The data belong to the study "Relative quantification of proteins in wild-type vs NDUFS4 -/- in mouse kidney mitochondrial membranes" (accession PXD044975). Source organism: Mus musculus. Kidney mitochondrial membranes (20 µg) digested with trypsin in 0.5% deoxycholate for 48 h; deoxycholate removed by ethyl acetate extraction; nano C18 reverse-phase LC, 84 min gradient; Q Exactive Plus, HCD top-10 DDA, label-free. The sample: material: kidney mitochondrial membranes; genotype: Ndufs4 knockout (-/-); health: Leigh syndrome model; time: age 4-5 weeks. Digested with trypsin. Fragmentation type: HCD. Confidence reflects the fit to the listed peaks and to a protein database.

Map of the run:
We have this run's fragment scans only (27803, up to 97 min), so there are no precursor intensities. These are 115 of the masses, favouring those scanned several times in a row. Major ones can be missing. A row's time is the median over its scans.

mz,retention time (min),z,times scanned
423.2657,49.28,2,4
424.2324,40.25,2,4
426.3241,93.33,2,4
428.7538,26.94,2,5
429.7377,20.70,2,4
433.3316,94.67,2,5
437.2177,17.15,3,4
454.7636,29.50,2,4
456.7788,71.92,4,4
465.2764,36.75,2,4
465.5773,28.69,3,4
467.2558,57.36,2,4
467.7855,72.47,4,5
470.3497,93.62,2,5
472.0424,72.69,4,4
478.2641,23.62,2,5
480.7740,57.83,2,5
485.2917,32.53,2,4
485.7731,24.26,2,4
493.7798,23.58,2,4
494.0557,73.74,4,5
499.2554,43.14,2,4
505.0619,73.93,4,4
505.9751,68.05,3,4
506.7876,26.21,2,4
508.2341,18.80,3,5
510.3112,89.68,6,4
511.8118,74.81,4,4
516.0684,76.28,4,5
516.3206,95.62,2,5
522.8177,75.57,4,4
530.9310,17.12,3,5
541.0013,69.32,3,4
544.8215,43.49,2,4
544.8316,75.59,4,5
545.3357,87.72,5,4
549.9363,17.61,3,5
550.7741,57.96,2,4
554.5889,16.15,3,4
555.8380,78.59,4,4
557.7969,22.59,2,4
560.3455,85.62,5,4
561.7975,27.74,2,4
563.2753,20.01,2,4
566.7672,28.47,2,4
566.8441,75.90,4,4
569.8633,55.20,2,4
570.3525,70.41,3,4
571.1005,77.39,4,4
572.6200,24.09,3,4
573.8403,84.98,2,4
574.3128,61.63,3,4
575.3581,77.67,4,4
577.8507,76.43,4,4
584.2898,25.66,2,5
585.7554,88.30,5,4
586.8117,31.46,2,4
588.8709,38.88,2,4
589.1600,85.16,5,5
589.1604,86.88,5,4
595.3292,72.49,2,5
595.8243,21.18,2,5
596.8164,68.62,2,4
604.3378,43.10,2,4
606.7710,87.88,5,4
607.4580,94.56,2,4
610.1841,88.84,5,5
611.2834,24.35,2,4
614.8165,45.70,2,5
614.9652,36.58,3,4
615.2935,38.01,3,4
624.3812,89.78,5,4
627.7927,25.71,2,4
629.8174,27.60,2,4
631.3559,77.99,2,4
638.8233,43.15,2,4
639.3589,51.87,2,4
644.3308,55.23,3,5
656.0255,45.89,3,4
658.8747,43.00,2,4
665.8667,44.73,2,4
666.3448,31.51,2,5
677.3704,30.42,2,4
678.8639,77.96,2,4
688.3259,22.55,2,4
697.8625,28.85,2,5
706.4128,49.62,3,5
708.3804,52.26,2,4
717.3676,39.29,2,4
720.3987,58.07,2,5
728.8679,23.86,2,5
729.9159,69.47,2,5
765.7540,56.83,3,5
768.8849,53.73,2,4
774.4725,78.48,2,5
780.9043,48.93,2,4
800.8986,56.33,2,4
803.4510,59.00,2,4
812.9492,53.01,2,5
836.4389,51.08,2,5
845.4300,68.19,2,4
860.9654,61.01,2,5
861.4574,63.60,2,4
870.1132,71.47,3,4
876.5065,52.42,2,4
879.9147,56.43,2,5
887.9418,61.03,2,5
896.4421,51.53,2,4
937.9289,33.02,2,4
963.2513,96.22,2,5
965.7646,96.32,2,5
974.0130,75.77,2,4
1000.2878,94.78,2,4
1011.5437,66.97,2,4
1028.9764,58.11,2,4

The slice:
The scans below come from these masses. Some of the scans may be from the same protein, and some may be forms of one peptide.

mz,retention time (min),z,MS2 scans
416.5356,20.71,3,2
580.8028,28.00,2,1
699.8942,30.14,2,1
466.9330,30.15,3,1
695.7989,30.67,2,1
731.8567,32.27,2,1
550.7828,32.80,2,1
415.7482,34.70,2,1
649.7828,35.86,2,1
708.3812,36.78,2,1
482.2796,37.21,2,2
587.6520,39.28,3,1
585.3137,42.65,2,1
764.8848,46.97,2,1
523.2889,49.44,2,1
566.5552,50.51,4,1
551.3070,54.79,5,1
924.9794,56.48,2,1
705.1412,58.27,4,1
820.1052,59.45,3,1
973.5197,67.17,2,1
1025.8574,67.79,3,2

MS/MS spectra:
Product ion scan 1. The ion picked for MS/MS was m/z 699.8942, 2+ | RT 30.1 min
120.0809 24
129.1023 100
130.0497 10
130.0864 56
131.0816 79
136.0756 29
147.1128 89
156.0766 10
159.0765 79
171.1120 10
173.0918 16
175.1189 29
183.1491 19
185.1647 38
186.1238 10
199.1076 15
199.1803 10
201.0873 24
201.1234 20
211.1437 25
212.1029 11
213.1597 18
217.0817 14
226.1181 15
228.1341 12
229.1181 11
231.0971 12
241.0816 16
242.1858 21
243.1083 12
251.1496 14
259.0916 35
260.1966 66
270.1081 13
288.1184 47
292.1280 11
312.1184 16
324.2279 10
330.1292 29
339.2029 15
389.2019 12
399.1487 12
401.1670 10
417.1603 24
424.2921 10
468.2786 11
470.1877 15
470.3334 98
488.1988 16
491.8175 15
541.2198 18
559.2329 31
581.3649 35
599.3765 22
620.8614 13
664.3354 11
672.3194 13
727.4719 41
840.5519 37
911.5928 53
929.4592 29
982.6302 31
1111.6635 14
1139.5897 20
Annotated peaks:
147.1128,y1
260.1966,y2
470.3334,y4
599.3765,y5
727.4719,y6
840.5519,y7
911.5928,y8
982.6302,y9
491.8175,y9^2+
1111.6635,y10
620.8614,y11^2+
159.0765,b2
288.1184,b3
417.1603,b4
488.1988,b5
559.2329,b6
672.3194,b7
929.4592,b9
1139.5897,b11
129.1023,y1-H2O
130.0864,y1-NH3
242.1858,y2-H2O
581.3649,y5-H2O
270.1081,b3-H2O
399.1487,b4-H2O
470.1877,b5-H2O
541.2198,b6-H2O
131.0816,a2
173.0918,internal AE-CO
183.1491,internal PI-CO
201.0873,internal AE
211.1437,internal PI
231.0971,internal EE-CO
241.0816,internal EE-H2O
259.0916,internal EE
312.1184,internal AEE-H2O
324.2279,internal PII
330.1292,internal AEE
401.1670,internal AEEA
468.2786,internal LKEP
Best candidate: SAEEAALKEPIIK
Chance of being right: 0.99
Source protein: Methylcrotonoyl-CoA carboxylase beta chain, mitochondrial (Mccc2, Q3ULD5)

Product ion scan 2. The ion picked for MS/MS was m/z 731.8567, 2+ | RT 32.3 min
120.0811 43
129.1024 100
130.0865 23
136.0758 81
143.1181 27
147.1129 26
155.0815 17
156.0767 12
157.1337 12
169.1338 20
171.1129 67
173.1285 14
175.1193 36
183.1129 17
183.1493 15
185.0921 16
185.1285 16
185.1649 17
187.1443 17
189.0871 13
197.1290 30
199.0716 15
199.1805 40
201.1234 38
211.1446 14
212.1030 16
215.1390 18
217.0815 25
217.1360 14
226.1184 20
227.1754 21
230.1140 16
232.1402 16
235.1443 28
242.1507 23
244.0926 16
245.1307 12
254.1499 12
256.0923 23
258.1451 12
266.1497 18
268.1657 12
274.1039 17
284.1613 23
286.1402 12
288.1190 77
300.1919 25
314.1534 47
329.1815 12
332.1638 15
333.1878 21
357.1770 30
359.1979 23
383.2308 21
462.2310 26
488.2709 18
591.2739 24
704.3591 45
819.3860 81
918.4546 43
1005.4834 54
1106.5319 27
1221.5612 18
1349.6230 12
Annotated peaks:
175.1193,y1
232.1402,y2
333.1878,y3
462.2310,y4
591.2739,y5
704.3591,y6
819.3860,y7
918.4546,y8
1005.4834,y9
1106.5319,y10
1221.5612,y11
1349.6230,y13
171.1129,b2
242.1507,b3
357.1770,b4
143.1181,a2
329.1815,a4
244.0926,internal GAD
288.1190,internal ADT
Best candidate: LGADTSVDLEETGR
Chance of being right: 0.99
Source protein: ATP synthase F(1) complex subunit alpha, mitochondrial (Atp5f1a, Q03265)

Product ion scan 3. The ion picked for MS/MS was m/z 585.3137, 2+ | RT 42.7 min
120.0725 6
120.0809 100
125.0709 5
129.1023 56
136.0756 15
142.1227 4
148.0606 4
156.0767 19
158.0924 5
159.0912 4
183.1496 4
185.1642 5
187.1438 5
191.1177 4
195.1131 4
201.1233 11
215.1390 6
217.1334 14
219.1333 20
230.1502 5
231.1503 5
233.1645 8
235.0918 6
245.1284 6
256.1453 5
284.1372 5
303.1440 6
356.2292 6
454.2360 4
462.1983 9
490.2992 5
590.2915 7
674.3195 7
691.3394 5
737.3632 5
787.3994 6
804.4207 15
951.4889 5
Annotated peaks:
219.1333,y2
215.1390,b2
490.2992,b4
804.4207,b7
951.4889,b8
201.1233,y2-H2O
787.3994,b7-NH3
187.1438,a2
230.1502,internal TK
462.1983,internal FENA
120.0809,F immonium
Best candidate: ITKFENAFLS
Chance of being right: 0.75
Source protein: ATP synthase F(1) complex subunit alpha, mitochondrial (Atp5f1a, Q03265), if the peptide is right

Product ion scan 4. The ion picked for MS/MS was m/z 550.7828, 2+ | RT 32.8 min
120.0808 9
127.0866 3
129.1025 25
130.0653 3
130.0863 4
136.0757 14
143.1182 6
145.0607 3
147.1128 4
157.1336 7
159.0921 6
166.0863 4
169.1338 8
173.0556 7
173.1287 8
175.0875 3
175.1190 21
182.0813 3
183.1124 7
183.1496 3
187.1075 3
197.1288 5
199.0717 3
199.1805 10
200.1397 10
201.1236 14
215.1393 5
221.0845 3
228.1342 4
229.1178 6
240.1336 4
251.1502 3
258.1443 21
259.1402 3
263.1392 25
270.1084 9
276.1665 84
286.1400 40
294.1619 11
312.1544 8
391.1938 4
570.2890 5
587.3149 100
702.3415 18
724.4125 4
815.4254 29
Annotated peaks:
175.1190,y1
276.1665,y2
391.1938,y3
587.3149,y5
294.1619,y5^2+
702.3415,y6
815.4254,y7
173.0556,b2
286.1400,b3
259.1402,y2-NH3
570.2890,y5-NH3
145.0607,a2
258.1443,a3
169.1338,internal PV-CO
197.1288,internal PV
201.1236,internal ID-CO
229.1178,internal ID
312.1544,internal DPV
Best candidate: DGIIDPVDTR
Chance of being right: 0.99
Source protein: Methylcrotonoyl-CoA carboxylase beta chain, mitochondrial (Mccc2, Q3ULD5)

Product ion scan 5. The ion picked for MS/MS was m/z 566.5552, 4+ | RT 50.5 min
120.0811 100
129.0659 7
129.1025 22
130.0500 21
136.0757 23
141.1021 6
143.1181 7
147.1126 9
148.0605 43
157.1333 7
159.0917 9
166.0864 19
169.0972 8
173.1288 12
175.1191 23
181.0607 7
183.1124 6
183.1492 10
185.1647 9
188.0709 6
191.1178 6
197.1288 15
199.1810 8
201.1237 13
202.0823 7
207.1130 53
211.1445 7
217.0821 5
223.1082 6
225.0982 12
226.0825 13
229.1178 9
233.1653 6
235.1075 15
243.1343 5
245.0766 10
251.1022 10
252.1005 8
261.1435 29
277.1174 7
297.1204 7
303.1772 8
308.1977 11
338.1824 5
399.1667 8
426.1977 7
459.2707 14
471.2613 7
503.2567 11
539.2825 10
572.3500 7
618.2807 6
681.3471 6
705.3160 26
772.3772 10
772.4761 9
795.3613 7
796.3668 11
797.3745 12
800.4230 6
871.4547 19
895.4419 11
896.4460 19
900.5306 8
Annotated peaks:
175.1191,y1
459.2707,y4
572.3500,y5
772.4761,y7
900.5306,y8
226.0825,b2-H2O
297.1204,b3-H2O
338.1824,internal LSH
120.0811,F immonium
Best candidate: ENAFLSHVISQHQSLLGNIR
Chance of being right: 0.90
Source protein: ATP synthase F(1) complex subunit alpha, mitochondrial (Atp5f1a, Q03265)

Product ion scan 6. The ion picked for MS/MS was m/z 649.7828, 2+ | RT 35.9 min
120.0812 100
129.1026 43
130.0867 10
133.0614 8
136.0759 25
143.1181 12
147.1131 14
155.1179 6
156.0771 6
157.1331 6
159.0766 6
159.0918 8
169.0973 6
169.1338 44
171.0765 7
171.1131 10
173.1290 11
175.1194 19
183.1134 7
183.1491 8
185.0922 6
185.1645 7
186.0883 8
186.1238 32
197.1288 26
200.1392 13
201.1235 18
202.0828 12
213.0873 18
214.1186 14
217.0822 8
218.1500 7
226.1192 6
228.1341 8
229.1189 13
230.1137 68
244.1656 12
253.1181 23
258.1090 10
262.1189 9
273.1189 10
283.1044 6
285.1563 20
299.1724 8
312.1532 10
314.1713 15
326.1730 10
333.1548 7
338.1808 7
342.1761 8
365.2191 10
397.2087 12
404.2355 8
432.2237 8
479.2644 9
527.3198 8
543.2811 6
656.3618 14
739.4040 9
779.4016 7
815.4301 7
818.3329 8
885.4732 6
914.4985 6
Annotated peaks:
253.1181,y2
214.1186,b2
342.1761,b3
818.3329,b7
186.1238,a2
299.1724,internal VQA
120.0812,F immonium
Best candidate: NVQAEEM(+15.99)VEFS
Chance of being right: 0.40
Source protein: ATP synthase F(1) complex subunit alpha, mitochondrial (Atp5f1a, Q03265), if the peptide is right

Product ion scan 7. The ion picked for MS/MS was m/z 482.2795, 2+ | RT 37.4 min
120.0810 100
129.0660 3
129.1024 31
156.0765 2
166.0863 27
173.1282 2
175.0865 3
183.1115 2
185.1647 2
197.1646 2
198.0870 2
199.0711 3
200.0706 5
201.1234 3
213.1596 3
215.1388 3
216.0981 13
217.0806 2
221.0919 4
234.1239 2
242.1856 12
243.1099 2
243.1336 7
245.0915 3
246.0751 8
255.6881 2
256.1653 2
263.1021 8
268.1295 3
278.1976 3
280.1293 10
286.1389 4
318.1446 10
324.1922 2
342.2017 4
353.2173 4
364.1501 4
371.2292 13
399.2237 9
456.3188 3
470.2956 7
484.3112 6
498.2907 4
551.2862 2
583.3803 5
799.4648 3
Annotated peaks:
166.0863,y1
280.1293,y2
242.1856,b2
371.2292,b3
484.3112,b4
583.3803,b5
263.1021,y2-NH3
364.1501,y3-NH3
353.2173,b3-H2O
456.3188,a4
173.1282,internal VT-CO
183.1115,internal VT-H2O
185.1647,internal IV-CO
198.0870,internal TN-H2O
201.1234,internal VT
213.1596,internal IV
215.1388,internal EI-CO
216.0981,internal TN
243.1336,internal EI
324.1922,internal EIV-H2O
342.2017,internal EIV
470.2956,internal KEIV
120.0810,F immonium
Best candidate: LKEIVTNF
Chance of being right: 0.99
Source protein: ATP synthase F(1) complex subunit alpha, mitochondrial (Atp5f1a, Q03265)

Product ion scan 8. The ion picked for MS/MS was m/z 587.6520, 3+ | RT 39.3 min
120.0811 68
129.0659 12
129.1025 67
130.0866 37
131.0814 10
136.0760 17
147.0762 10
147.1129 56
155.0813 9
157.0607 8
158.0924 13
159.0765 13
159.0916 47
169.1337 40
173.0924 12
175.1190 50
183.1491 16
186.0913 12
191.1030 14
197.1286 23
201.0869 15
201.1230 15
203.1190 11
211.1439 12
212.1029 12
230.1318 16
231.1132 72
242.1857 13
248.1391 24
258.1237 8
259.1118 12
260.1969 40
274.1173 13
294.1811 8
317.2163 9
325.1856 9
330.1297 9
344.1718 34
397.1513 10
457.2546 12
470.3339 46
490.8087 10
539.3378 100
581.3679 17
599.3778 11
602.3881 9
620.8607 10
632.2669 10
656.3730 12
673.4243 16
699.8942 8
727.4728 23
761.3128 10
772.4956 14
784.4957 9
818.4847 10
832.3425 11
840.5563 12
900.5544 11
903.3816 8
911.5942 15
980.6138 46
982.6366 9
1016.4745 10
Relative to scan 1, the neutral mass is about 362.16 Da heavier. The peaks in common include scan 1's y2, y4, y5, y6, y7, y8, y9 and y11^2+.
Annotated peaks:
147.1129,y1
260.1969,y2
470.3339,y4
599.3778,y5
727.4728,y6
840.5563,y7
911.5942,y8
982.6366,y9
620.8607,y11^2+
699.8942,y13^2+
129.1025,y1-H2O
130.0866,y1-NH3
242.1857,y2-H2O
581.3679,y5-H2O
258.1237,b2-H2O
632.2669,b6-H2O
761.3128,b7-H2O
832.3425,b8-H2O
903.3816,b9-H2O
1016.4745,b10-H2O
248.1391,a2
330.1297,internal AEE
120.0811,F immonium
Best candidate: QFSSAEEAALKEPIIK
Chance of being right: 0.99
Source protein: Methylcrotonoyl-CoA carboxylase beta chain, mitochondrial (Mccc2, Q3ULD5)

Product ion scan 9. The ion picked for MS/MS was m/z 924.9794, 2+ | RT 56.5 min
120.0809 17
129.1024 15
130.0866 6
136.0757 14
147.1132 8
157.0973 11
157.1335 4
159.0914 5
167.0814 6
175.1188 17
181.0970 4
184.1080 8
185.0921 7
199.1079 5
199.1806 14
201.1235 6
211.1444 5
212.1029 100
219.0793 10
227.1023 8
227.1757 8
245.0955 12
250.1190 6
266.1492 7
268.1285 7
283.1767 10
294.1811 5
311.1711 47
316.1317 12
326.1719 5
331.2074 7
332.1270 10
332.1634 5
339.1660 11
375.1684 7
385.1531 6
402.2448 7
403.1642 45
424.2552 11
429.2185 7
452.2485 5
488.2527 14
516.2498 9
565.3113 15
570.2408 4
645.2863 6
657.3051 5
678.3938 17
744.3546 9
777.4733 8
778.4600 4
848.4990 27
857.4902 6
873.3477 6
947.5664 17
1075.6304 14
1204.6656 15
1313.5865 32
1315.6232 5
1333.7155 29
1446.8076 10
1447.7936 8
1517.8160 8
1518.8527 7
Annotated peaks:
175.1188,y1
331.2074,y3
402.2448,y4
565.3113,y5
678.3938,y6
777.4733,y7
848.4990,y8
947.5664,y9
1075.6304,y10
1204.6656,y11
1333.7155,y12
1446.8076,y13
1517.8160,y14
185.0921,b2
332.1270,b3
403.1642,b4
516.2498,b5
645.2863,b6
167.0814,b2-H2O
268.1285,b3-CH4SO
339.1660,b4-CH4SO
385.1531,b4-H2O
452.2485,b5-CH4SO
157.0973,a2
375.1684,a4
488.2527,a5
316.1317,internal PM(+15.99)A
332.1634,internal M(+15.99)AI
429.2185,internal PM(+15.99)AI
136.0757,Y immonium
Best candidate: SPM(+15.99)AIEEQVAVIYAGVR
Chance of being right: 0.99
Source protein: ATP synthase F(1) complex subunit alpha, mitochondrial (Atp5f1a, Q03265)

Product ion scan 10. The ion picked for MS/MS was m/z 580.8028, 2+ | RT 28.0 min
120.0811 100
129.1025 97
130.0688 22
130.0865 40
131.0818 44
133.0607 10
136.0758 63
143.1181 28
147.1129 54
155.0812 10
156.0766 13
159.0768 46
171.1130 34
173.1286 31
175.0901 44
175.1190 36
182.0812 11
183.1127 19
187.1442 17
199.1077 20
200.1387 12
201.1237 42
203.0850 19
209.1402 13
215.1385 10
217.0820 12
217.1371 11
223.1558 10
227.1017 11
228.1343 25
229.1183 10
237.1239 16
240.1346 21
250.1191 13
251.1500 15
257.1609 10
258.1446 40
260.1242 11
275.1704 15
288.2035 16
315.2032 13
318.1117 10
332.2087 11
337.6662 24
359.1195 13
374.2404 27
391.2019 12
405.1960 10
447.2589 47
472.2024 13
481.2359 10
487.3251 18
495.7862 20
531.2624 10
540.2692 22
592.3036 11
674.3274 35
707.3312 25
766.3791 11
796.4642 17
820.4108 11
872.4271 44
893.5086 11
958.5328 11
Annotated peaks:
147.1129,y1
275.1704,y2
374.2404,y3
487.3251,y4
203.0850,b2
318.1117,b3
129.1025,y1-H2O
130.0865,y1-NH3
257.1609,y2-H2O
258.1446,y2-NH3
175.0901,a2
Best candidate: MADENIIVQK
Chance of being right: 0.99
Source protein: Methylcrotonoyl-CoA carboxylase beta chain, mitochondrial (Mccc2, Q3ULD5)

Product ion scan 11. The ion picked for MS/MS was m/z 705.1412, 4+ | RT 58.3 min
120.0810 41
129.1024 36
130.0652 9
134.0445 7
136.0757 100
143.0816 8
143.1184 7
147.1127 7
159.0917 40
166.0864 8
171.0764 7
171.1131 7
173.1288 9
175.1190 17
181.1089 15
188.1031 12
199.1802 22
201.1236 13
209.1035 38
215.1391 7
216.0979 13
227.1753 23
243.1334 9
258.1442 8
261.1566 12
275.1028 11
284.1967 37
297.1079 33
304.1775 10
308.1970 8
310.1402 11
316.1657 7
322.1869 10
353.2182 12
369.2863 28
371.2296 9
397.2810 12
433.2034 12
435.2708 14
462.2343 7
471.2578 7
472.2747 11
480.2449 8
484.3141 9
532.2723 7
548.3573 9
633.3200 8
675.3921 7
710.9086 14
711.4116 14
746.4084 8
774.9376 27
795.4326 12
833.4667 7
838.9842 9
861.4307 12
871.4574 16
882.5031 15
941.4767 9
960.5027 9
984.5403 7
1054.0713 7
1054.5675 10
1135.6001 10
Annotated peaks:
175.1190,y1
675.3921,y11^2+
710.9086,y12^2+
774.9376,y13^2+
838.9842,y14^2+
882.5031,y15^2+
1054.0713,y18^2+
1135.6001,y19^2+
209.1035,b2
322.1869,b3
435.2708,b4
548.3573,b5
711.4116,b6
941.4767,b8
1054.5675,b9
304.1775,b3-H2O
462.2343,b8-H2O^2+
181.1089,a2
136.0757,Y immonium
Best candidate: HALIIYDDLSKQAVAYRQMSLLLR
Chance of being right: 0.99
Source protein: ATP synthase F(1) complex subunit alpha, mitochondrial (Atp5f1a, Q03265)

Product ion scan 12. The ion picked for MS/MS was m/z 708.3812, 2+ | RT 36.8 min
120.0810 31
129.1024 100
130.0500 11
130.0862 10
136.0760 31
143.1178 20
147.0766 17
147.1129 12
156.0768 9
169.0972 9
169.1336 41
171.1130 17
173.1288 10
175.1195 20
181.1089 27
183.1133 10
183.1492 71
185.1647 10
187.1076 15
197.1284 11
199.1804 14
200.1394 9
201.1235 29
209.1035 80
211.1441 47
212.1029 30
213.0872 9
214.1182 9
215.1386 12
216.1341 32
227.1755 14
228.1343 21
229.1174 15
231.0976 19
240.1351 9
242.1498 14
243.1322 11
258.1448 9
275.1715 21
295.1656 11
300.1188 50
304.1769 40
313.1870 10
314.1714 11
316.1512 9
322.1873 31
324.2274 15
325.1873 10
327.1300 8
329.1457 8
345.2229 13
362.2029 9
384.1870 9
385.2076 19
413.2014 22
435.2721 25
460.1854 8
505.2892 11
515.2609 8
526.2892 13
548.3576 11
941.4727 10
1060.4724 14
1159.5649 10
Compared with scan 11, the neutral mass is about 1401.79 Da lighter. The peaks in common include scan 11's b2, b3, b4, b5 and b8.
Annotated peaks:
147.0766,y1
275.1715,y2
362.2029,y3
209.1035,b2
322.1873,b3
435.2721,b4
548.3576,b5
941.4727,b8
130.0500,y1-NH3
258.1448,y2-NH3
304.1769,b3-H2O
181.1089,a2
316.1512,internal DLS
136.0760,Y immonium
Best candidate: HALIIYDDLSKQ
Chance of being right: 0.99
Source protein: ATP synthase F(1) complex subunit alpha, mitochondrial (Atp5f1a, Q03265)

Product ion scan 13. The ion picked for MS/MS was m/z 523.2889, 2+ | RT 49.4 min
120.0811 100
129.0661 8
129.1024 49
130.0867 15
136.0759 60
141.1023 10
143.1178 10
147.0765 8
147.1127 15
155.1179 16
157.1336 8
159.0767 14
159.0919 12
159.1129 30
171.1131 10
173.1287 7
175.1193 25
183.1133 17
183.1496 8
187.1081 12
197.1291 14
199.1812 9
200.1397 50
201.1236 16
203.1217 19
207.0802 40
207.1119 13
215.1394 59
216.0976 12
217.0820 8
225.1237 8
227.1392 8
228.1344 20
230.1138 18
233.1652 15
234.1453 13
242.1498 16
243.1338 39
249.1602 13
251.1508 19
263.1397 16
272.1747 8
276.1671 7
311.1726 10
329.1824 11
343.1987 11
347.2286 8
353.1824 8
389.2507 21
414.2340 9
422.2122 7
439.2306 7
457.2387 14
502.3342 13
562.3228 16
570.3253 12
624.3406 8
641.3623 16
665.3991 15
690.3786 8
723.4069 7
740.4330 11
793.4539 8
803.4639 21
Annotated peaks:
207.0802,y2
228.1344,b2
329.1824,b3
457.2387,b4
570.3253,b5
641.3623,b6
740.4330,b7
311.1726,b3-H2O
439.2306,b4-H2O
624.3406,b6-NH3
723.4069,b7-NH3
200.1397,a2
Best candidate: NITQIAVVMG
Chance of being right: 0.99
Source protein: Methylcrotonoyl-CoA carboxylase beta chain, mitochondrial (Mccc2, Q3ULD5)

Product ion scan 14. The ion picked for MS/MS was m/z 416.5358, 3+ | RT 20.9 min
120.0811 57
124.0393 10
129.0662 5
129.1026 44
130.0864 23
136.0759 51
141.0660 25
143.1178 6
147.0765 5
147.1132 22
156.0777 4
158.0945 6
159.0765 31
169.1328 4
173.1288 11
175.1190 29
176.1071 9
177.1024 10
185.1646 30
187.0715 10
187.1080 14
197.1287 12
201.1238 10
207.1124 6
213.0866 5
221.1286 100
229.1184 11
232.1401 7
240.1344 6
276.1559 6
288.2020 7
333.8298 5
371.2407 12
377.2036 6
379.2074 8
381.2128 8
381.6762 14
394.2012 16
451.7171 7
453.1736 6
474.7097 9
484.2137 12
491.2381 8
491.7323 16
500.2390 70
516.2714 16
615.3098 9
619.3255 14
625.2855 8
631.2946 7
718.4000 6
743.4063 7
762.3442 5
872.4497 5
Annotated peaks:
175.1190,y1
232.1401,y2
379.2074,y3
516.2714,y4
631.2946,y5
394.2012,y6^2+
451.7171,y7^2+
500.2390,y8^2+
333.8298,y8^3+
158.0945,y1-NH3
491.2381,y8-H2O^2+
491.7323,y8-NH3^2+
221.1286,a2
213.0866,internal PD
484.2137,internal PDRD
120.0811,F immonium
Best candidate: TFPDRDHFGR
Chance of being right: 0.99
Source protein: Methylcrotonoyl-CoA carboxylase beta chain, mitochondrial (Mccc2, Q3ULD5)

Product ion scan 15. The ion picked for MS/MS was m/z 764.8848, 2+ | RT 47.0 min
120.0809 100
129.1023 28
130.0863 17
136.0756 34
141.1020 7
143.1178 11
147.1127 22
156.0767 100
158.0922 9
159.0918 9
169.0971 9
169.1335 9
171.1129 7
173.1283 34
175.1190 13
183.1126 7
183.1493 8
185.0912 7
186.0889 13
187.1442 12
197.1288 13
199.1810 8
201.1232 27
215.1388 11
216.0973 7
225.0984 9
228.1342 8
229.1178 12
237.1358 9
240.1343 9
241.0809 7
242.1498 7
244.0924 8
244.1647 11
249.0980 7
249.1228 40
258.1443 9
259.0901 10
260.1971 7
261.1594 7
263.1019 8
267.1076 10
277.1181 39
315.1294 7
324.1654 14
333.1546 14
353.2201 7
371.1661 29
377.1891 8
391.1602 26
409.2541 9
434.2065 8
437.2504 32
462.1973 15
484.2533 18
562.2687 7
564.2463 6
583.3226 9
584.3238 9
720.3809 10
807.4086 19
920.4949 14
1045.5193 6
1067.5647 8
Annotated peaks:
156.0767,y1
371.1661,y3
484.2533,y4
583.3226,y5
720.3809,y6
807.4086,y7
920.4949,y8
1067.5647,y9
277.1181,b2
391.1602,b3
462.1973,b4
1045.5193,b9
267.1076,y2-NH3
249.1228,a2
434.2065,a4
158.0922,internal NA-CO
173.1283,internal LS-CO
183.1126,internal LS-H2O
186.0889,internal NA
201.1232,internal LS
216.0973,internal SQ
225.0984,internal SH
237.1358,internal HV
244.0924,internal EN
261.1594,internal FL
315.1294,internal ENA
324.1654,internal SHV
333.1546,internal NAF
437.2504,internal LSHV
120.0809,F immonium
Best candidate: FENAFLSHVISQH
Chance of being right: 0.99
Source protein: ATP synthase F(1) complex subunit alpha, mitochondrial (Atp5f1a, Q03265)

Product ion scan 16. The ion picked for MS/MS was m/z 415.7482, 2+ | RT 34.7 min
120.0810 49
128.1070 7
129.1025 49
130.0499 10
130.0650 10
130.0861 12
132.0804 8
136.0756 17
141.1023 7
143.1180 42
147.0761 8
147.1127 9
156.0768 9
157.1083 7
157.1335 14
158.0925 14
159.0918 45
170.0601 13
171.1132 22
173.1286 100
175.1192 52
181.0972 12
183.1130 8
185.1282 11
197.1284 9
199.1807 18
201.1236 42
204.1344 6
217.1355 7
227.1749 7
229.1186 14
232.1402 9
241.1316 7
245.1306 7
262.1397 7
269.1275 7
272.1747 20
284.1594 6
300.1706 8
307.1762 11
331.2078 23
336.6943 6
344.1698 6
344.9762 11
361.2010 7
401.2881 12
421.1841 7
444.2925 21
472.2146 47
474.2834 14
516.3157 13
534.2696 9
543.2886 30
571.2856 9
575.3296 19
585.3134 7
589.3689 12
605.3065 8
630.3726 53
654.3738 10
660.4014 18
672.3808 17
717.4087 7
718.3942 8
Annotated peaks:
175.1192,y1
232.1402,y2
331.2078,y3
444.2925,y4
630.3726,y5
201.1236,b2
157.1083,y1-H2O
158.0925,y1-NH3
307.1762,y5-NH3^2+
183.1130,b2-H2O
173.1286,a2
159.0918,W immonium
Best candidate: TVWIVGR
Chance of being right: 0.80
Source protein: NADPH:adrenodoxin oxidoreductase, mitochondrial (Fdxr, Q61578), if the peptide is right

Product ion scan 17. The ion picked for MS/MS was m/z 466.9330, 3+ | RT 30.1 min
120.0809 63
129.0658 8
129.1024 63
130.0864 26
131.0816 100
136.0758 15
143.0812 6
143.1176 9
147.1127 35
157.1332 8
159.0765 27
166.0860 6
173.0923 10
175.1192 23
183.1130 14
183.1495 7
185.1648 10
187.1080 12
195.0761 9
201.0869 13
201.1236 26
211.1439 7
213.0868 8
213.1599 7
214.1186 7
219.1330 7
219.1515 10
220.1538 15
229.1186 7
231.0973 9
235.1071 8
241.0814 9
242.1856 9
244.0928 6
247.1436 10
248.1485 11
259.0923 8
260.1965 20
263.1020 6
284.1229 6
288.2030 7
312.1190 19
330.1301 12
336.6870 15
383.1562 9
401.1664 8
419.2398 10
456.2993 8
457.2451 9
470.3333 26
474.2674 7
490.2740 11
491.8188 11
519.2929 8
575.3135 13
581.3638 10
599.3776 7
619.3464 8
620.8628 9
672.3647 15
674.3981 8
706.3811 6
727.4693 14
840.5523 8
Same neutral mass as scan 1, at another charge and at about the same time. Shared peaks include scan 1's y1, y2, y4, y5, y6, y7, y9^2+ and y11^2+.
Annotated peaks:
147.1127,y1
260.1965,y2
470.3333,y4
599.3776,y5
727.4693,y6
840.5523,y7
456.2993,y8^2+
491.8188,y9^2+
620.8628,y11^2+
159.0765,b2
129.1024,y1-H2O
130.0864,y1-NH3
242.1856,y2-H2O
581.3638,y5-H2O
131.0816,a2
312.1190,internal AEE-H2O
330.1301,internal AEE
401.1664,internal AEEA
Best candidate: SAEEAALKEPIIK
Chance of being right: 0.99
Source protein: Methylcrotonoyl-CoA carboxylase beta chain, mitochondrial (Mccc2, Q3ULD5)

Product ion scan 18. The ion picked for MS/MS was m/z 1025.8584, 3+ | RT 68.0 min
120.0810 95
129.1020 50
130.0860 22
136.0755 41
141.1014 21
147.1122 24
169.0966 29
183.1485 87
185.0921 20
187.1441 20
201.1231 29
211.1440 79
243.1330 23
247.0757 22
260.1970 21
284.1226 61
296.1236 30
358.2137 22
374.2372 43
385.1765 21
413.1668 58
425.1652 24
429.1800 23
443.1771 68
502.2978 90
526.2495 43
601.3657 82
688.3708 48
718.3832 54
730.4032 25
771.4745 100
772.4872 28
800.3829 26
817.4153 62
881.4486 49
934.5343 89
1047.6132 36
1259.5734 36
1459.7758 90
Annotated peaks:
147.1122,y1
260.1970,y2
374.2372,y3
502.2978,y5
601.3657,y6
771.4745,y8
934.5343,y9
1047.6132,y10
1459.7758,y14
730.4032,y14^2+
688.3708,b6
817.4153,b7
1259.5734,b11
129.1020,y1-H2O
130.0860,y1-NH3
800.3829,b7-NH3
141.1014,internal PA-CO
169.0966,internal PA
183.1485,internal PL-CO
185.0921,internal PS
201.1231,internal VT
211.1440,internal PL
243.1330,internal IE
247.0757,internal MD
284.1226,internal PAD
358.2137,internal PLF
413.1668,internal PADE
443.1771,internal EPSE
526.2495,internal PADEL
120.0810,F immonium
136.0755,Y immonium
Best candidate: KMDVTIEPSEEPLFPADELYGIVGANLK
Chance of being right: 0.90
Source protein: Methylcrotonoyl-CoA carboxylase beta chain, mitochondrial (Mccc2, Q3ULD5)

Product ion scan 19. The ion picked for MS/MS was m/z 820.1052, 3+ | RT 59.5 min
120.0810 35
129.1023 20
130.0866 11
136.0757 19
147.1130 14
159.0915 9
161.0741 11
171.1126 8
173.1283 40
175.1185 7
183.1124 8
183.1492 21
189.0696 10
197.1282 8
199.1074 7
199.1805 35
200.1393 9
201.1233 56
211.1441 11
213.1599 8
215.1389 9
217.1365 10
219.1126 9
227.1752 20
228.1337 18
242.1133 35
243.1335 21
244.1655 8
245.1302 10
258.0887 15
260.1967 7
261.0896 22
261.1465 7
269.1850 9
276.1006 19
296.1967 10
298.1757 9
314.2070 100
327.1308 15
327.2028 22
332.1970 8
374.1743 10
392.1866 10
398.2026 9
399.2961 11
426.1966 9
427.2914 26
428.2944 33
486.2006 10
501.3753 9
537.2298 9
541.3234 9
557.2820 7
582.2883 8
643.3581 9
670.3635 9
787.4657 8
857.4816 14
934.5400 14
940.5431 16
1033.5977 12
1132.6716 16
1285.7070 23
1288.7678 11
Annotated peaks:
147.1130,y1
260.1967,y2
501.3753,y4
787.4657,y7
934.5400,y8
1033.5977,y9
1132.6716,y10
1288.7678,y12
857.4816,y16^2+
189.0696,b2
276.1006,b3
129.1023,y1-H2O
130.0866,y1-NH3
258.0887,b3-H2O
486.2006,b5-NH3
161.0741,a2
327.1308,internal PDN
426.1966,internal PDNV
582.2883,internal PDNVGV
120.0810,F immonium
Best candidate: GMSLNLEPDNVGVVVFGNDKLIK
Chance of being right: 0.99
Source protein: ATP synthase F(1) complex subunit alpha, mitochondrial (Atp5f1a, Q03265)

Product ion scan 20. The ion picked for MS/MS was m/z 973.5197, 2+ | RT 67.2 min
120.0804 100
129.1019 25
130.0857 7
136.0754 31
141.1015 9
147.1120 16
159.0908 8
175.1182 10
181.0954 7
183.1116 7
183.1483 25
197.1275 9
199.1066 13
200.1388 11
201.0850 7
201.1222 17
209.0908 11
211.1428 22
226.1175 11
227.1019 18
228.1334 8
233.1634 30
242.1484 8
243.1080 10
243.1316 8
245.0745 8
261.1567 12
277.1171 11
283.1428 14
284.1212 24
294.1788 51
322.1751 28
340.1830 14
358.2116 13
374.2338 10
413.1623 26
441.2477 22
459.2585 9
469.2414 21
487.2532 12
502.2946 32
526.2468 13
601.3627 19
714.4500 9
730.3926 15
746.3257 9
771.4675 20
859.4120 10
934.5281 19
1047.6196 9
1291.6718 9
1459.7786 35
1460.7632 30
Compared with scan 18, this peptide measures about 1129.53 Da lighter. The peaks in common include that scan's y3, y5, y6, y8, y9, y10, y14 and y14^2+.
Annotated peaks:
147.1120,y1
374.2338,y3
502.2946,y5
601.3627,y6
714.4500,y7
771.4675,y8
934.5281,y9
1047.6196,y10
1291.6718,y12
1459.7786,y14
730.3926,y14^2+
227.1019,b2
340.1830,b3
487.2532,b4
129.1019,y1-H2O
130.0857,y1-NH3
459.2585,y9-NH3^2+
209.0908,b2-H2O
322.1751,b3-H2O
469.2414,b4-H2O
199.1066,a2
183.1483,internal PL-CO
200.1388,internal NL-CO
211.1428,internal PL
228.1334,internal NL
233.1634,internal LF-CO
243.1080,internal GAN
243.1316,internal EL
245.0745,internal DE
261.1567,internal LF
284.1212,internal PAD
358.2116,internal PLF
413.1623,internal PADE
526.2468,internal PADEL
120.0804,F immonium
136.0754,Y immonium
Best candidate: EPLFPADELYGIVGANLK
Chance of being right: 0.99
Source protein: Methylcrotonoyl-CoA carboxylase beta chain, mitochondrial (Mccc2, Q3ULD5)

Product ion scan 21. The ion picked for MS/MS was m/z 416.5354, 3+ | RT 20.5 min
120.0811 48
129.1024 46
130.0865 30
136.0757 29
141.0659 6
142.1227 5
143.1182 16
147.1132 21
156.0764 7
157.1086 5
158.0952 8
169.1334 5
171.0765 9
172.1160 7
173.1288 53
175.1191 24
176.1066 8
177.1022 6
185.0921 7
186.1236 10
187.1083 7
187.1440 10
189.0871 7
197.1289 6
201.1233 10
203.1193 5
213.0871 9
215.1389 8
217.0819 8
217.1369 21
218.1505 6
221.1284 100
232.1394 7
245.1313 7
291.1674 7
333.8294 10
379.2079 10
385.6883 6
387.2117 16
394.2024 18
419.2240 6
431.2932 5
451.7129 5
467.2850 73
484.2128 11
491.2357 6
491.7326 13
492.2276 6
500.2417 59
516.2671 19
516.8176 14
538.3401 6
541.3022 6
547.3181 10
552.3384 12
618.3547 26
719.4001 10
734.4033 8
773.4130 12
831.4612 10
The same precursor as scan 14 and at about the same time. The peaks in common include scan 14's y1, y2, y3, y4, y6^2+, y7^2+, y8^2+ and y8^3+.
Annotated peaks:
175.1191,y1
232.1394,y2
379.2079,y3
516.2671,y4
394.2024,y6^2+
451.7129,y7^2+
500.2417,y8^2+
333.8294,y8^3+
157.1086,y1-H2O
158.0952,y1-NH3
385.6883,y6-NH3^2+
491.2357,y8-H2O^2+
491.7326,y8-NH3^2+
221.1284,a2
484.2128,internal PDRD
120.0811,F immonium
Best candidate: TFPDRDHFGR
Chance of being right: 0.99
Source protein: Methylcrotonoyl-CoA carboxylase beta chain, mitochondrial (Mccc2, Q3ULD5)

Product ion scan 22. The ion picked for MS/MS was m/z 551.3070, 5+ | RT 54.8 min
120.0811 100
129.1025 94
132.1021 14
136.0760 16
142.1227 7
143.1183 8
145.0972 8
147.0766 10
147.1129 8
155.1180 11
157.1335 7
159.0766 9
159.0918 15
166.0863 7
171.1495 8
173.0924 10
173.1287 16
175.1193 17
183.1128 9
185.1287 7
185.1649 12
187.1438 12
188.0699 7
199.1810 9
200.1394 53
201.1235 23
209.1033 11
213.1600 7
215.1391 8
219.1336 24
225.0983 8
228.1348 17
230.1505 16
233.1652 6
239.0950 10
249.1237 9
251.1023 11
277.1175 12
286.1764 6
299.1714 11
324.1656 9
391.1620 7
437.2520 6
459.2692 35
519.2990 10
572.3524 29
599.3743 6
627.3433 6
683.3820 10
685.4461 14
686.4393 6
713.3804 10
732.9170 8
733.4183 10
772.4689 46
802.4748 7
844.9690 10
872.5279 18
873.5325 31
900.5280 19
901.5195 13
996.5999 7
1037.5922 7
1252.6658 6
Relative to scan 5, this peptide measures about 489.31 Da heavier. Recurring here: that scan's y1, y4, y5, y7 and y8.
Annotated peaks:
175.1193,y1
459.2692,y4
572.3524,y5
685.4461,y6
772.4689,y7
900.5280,y8
1037.5922,y9
519.2990,y9^2+
1252.6658,y11
683.3820,y12^2+
732.9170,y13^2+
844.9690,y15^2+
901.5195,y16^2+
215.1391,b2
187.1438,a2
324.1656,internal SHV
391.1620,internal FEN
437.2520,internal LSHV
120.0811,F immonium
733.4183,y13^2+ 13C
Best candidate: ITKFENAFLSHVISQHQSLLGNIR
Chance of being right: 0.90
Source protein: ATP synthase F(1) complex subunit alpha, mitochondrial (Atp5f1a, Q03265)

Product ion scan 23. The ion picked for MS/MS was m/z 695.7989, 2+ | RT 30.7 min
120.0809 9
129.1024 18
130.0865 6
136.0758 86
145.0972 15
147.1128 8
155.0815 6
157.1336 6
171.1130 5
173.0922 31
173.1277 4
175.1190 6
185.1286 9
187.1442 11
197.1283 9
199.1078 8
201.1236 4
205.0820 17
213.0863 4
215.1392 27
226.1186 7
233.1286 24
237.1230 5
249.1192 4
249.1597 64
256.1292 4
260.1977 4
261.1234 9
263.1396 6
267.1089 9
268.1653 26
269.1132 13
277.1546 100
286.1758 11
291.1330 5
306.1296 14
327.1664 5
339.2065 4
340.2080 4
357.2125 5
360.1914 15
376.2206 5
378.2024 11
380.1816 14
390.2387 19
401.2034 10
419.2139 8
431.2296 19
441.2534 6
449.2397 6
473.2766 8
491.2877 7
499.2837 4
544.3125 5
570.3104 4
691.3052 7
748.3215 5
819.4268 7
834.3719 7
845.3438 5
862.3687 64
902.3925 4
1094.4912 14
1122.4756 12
Annotated peaks:
269.1132,y2
691.3052,b5
748.3215,b6
862.3687,b7
1122.4756,b9
845.3438,b7-NH3
834.3719,a7
1094.4912,a9
120.0809,F immonium
136.0758,Y immonium
Best candidate: RFEEEGNPYYS
Chance of being right: 0.65
Source protein: Methylcrotonoyl-CoA carboxylase beta chain, mitochondrial (Mccc2, Q3ULD5), if the peptide is right

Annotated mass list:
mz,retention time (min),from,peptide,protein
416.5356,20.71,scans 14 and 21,TFPDRDHFGR,Mccc2
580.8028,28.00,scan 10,MADENIIVQK,Mccc2
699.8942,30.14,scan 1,SAEEAALKEPIIK,Mccc2
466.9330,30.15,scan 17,SAEEAALKEPIIK,Mccc2
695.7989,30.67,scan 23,RFEEEGNPYYS (uncertain),"Mccc2, if the peptide is right"
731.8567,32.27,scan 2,LGADTSVDLEETGR,Atp5f1a
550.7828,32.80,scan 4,DGIIDPVDTR,Mccc2
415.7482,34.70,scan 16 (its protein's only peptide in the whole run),TVWIVGR (uncertain),"Fdxr, if the peptide is right (rests on one peptide)"
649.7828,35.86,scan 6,NVQAEEM(+15.99)VEFS (only a guess),"Atp5f1a, if the peptide is right"
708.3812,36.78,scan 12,HALIIYDDLSKQ,Atp5f1a
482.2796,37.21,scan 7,LKEIVTNF,Atp5f1a
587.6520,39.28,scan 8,QFSSAEEAALKEPIIK,Mccc2
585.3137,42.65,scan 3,ITKFENAFLS (uncertain),"Atp5f1a, if the peptide is right"
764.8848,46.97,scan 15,FENAFLSHVISQH,Atp5f1a
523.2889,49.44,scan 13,NITQIAVVMG,Mccc2
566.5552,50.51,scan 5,ENAFLSHVISQHQSLLGNIR,Atp5f1a
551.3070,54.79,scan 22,ITKFENAFLSHVISQHQSLLGNIR,Atp5f1a
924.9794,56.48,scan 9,SPM(+15.99)AIEEQVAVIYAGVR,Atp5f1a
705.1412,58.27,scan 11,HALIIYDDLSKQAVAYRQMSLLLR,Atp5f1a
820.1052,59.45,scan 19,GMSLNLEPDNVGVVVFGNDKLIK,Atp5f1a
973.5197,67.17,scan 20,EPLFPADELYGIVGANLK,Mccc2
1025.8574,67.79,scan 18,KMDVTIEPSEEPLFPADELYGIVGANLK,Mccc2

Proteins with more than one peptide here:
- Scans 1, 4, 8, 10, 13, 14, 17, 18, 20 and 21: 8 peptides of Methylcrotonoyl-CoA carboxylase beta chain, mitochondrial (Mccc2, Q3ULD5). These scans cover residues 184-193, 205-214, 226-235, 299-326, 496-511 and 529-538 of its 563 residues. Scan 23 may belong here too.
- Scans 2, 5, 7, 9, 11, 12, 15, 19 and 22: 9 peptides of ATP synthase F(1) complex subunit alpha, mitochondrial (Atp5f1a, Q03265). These scans cover residues 60-73, 104-126, 306-329, 477-493, 504-527 and 540-547 of its 553 residues. Scans 3 and 6 may belong here too.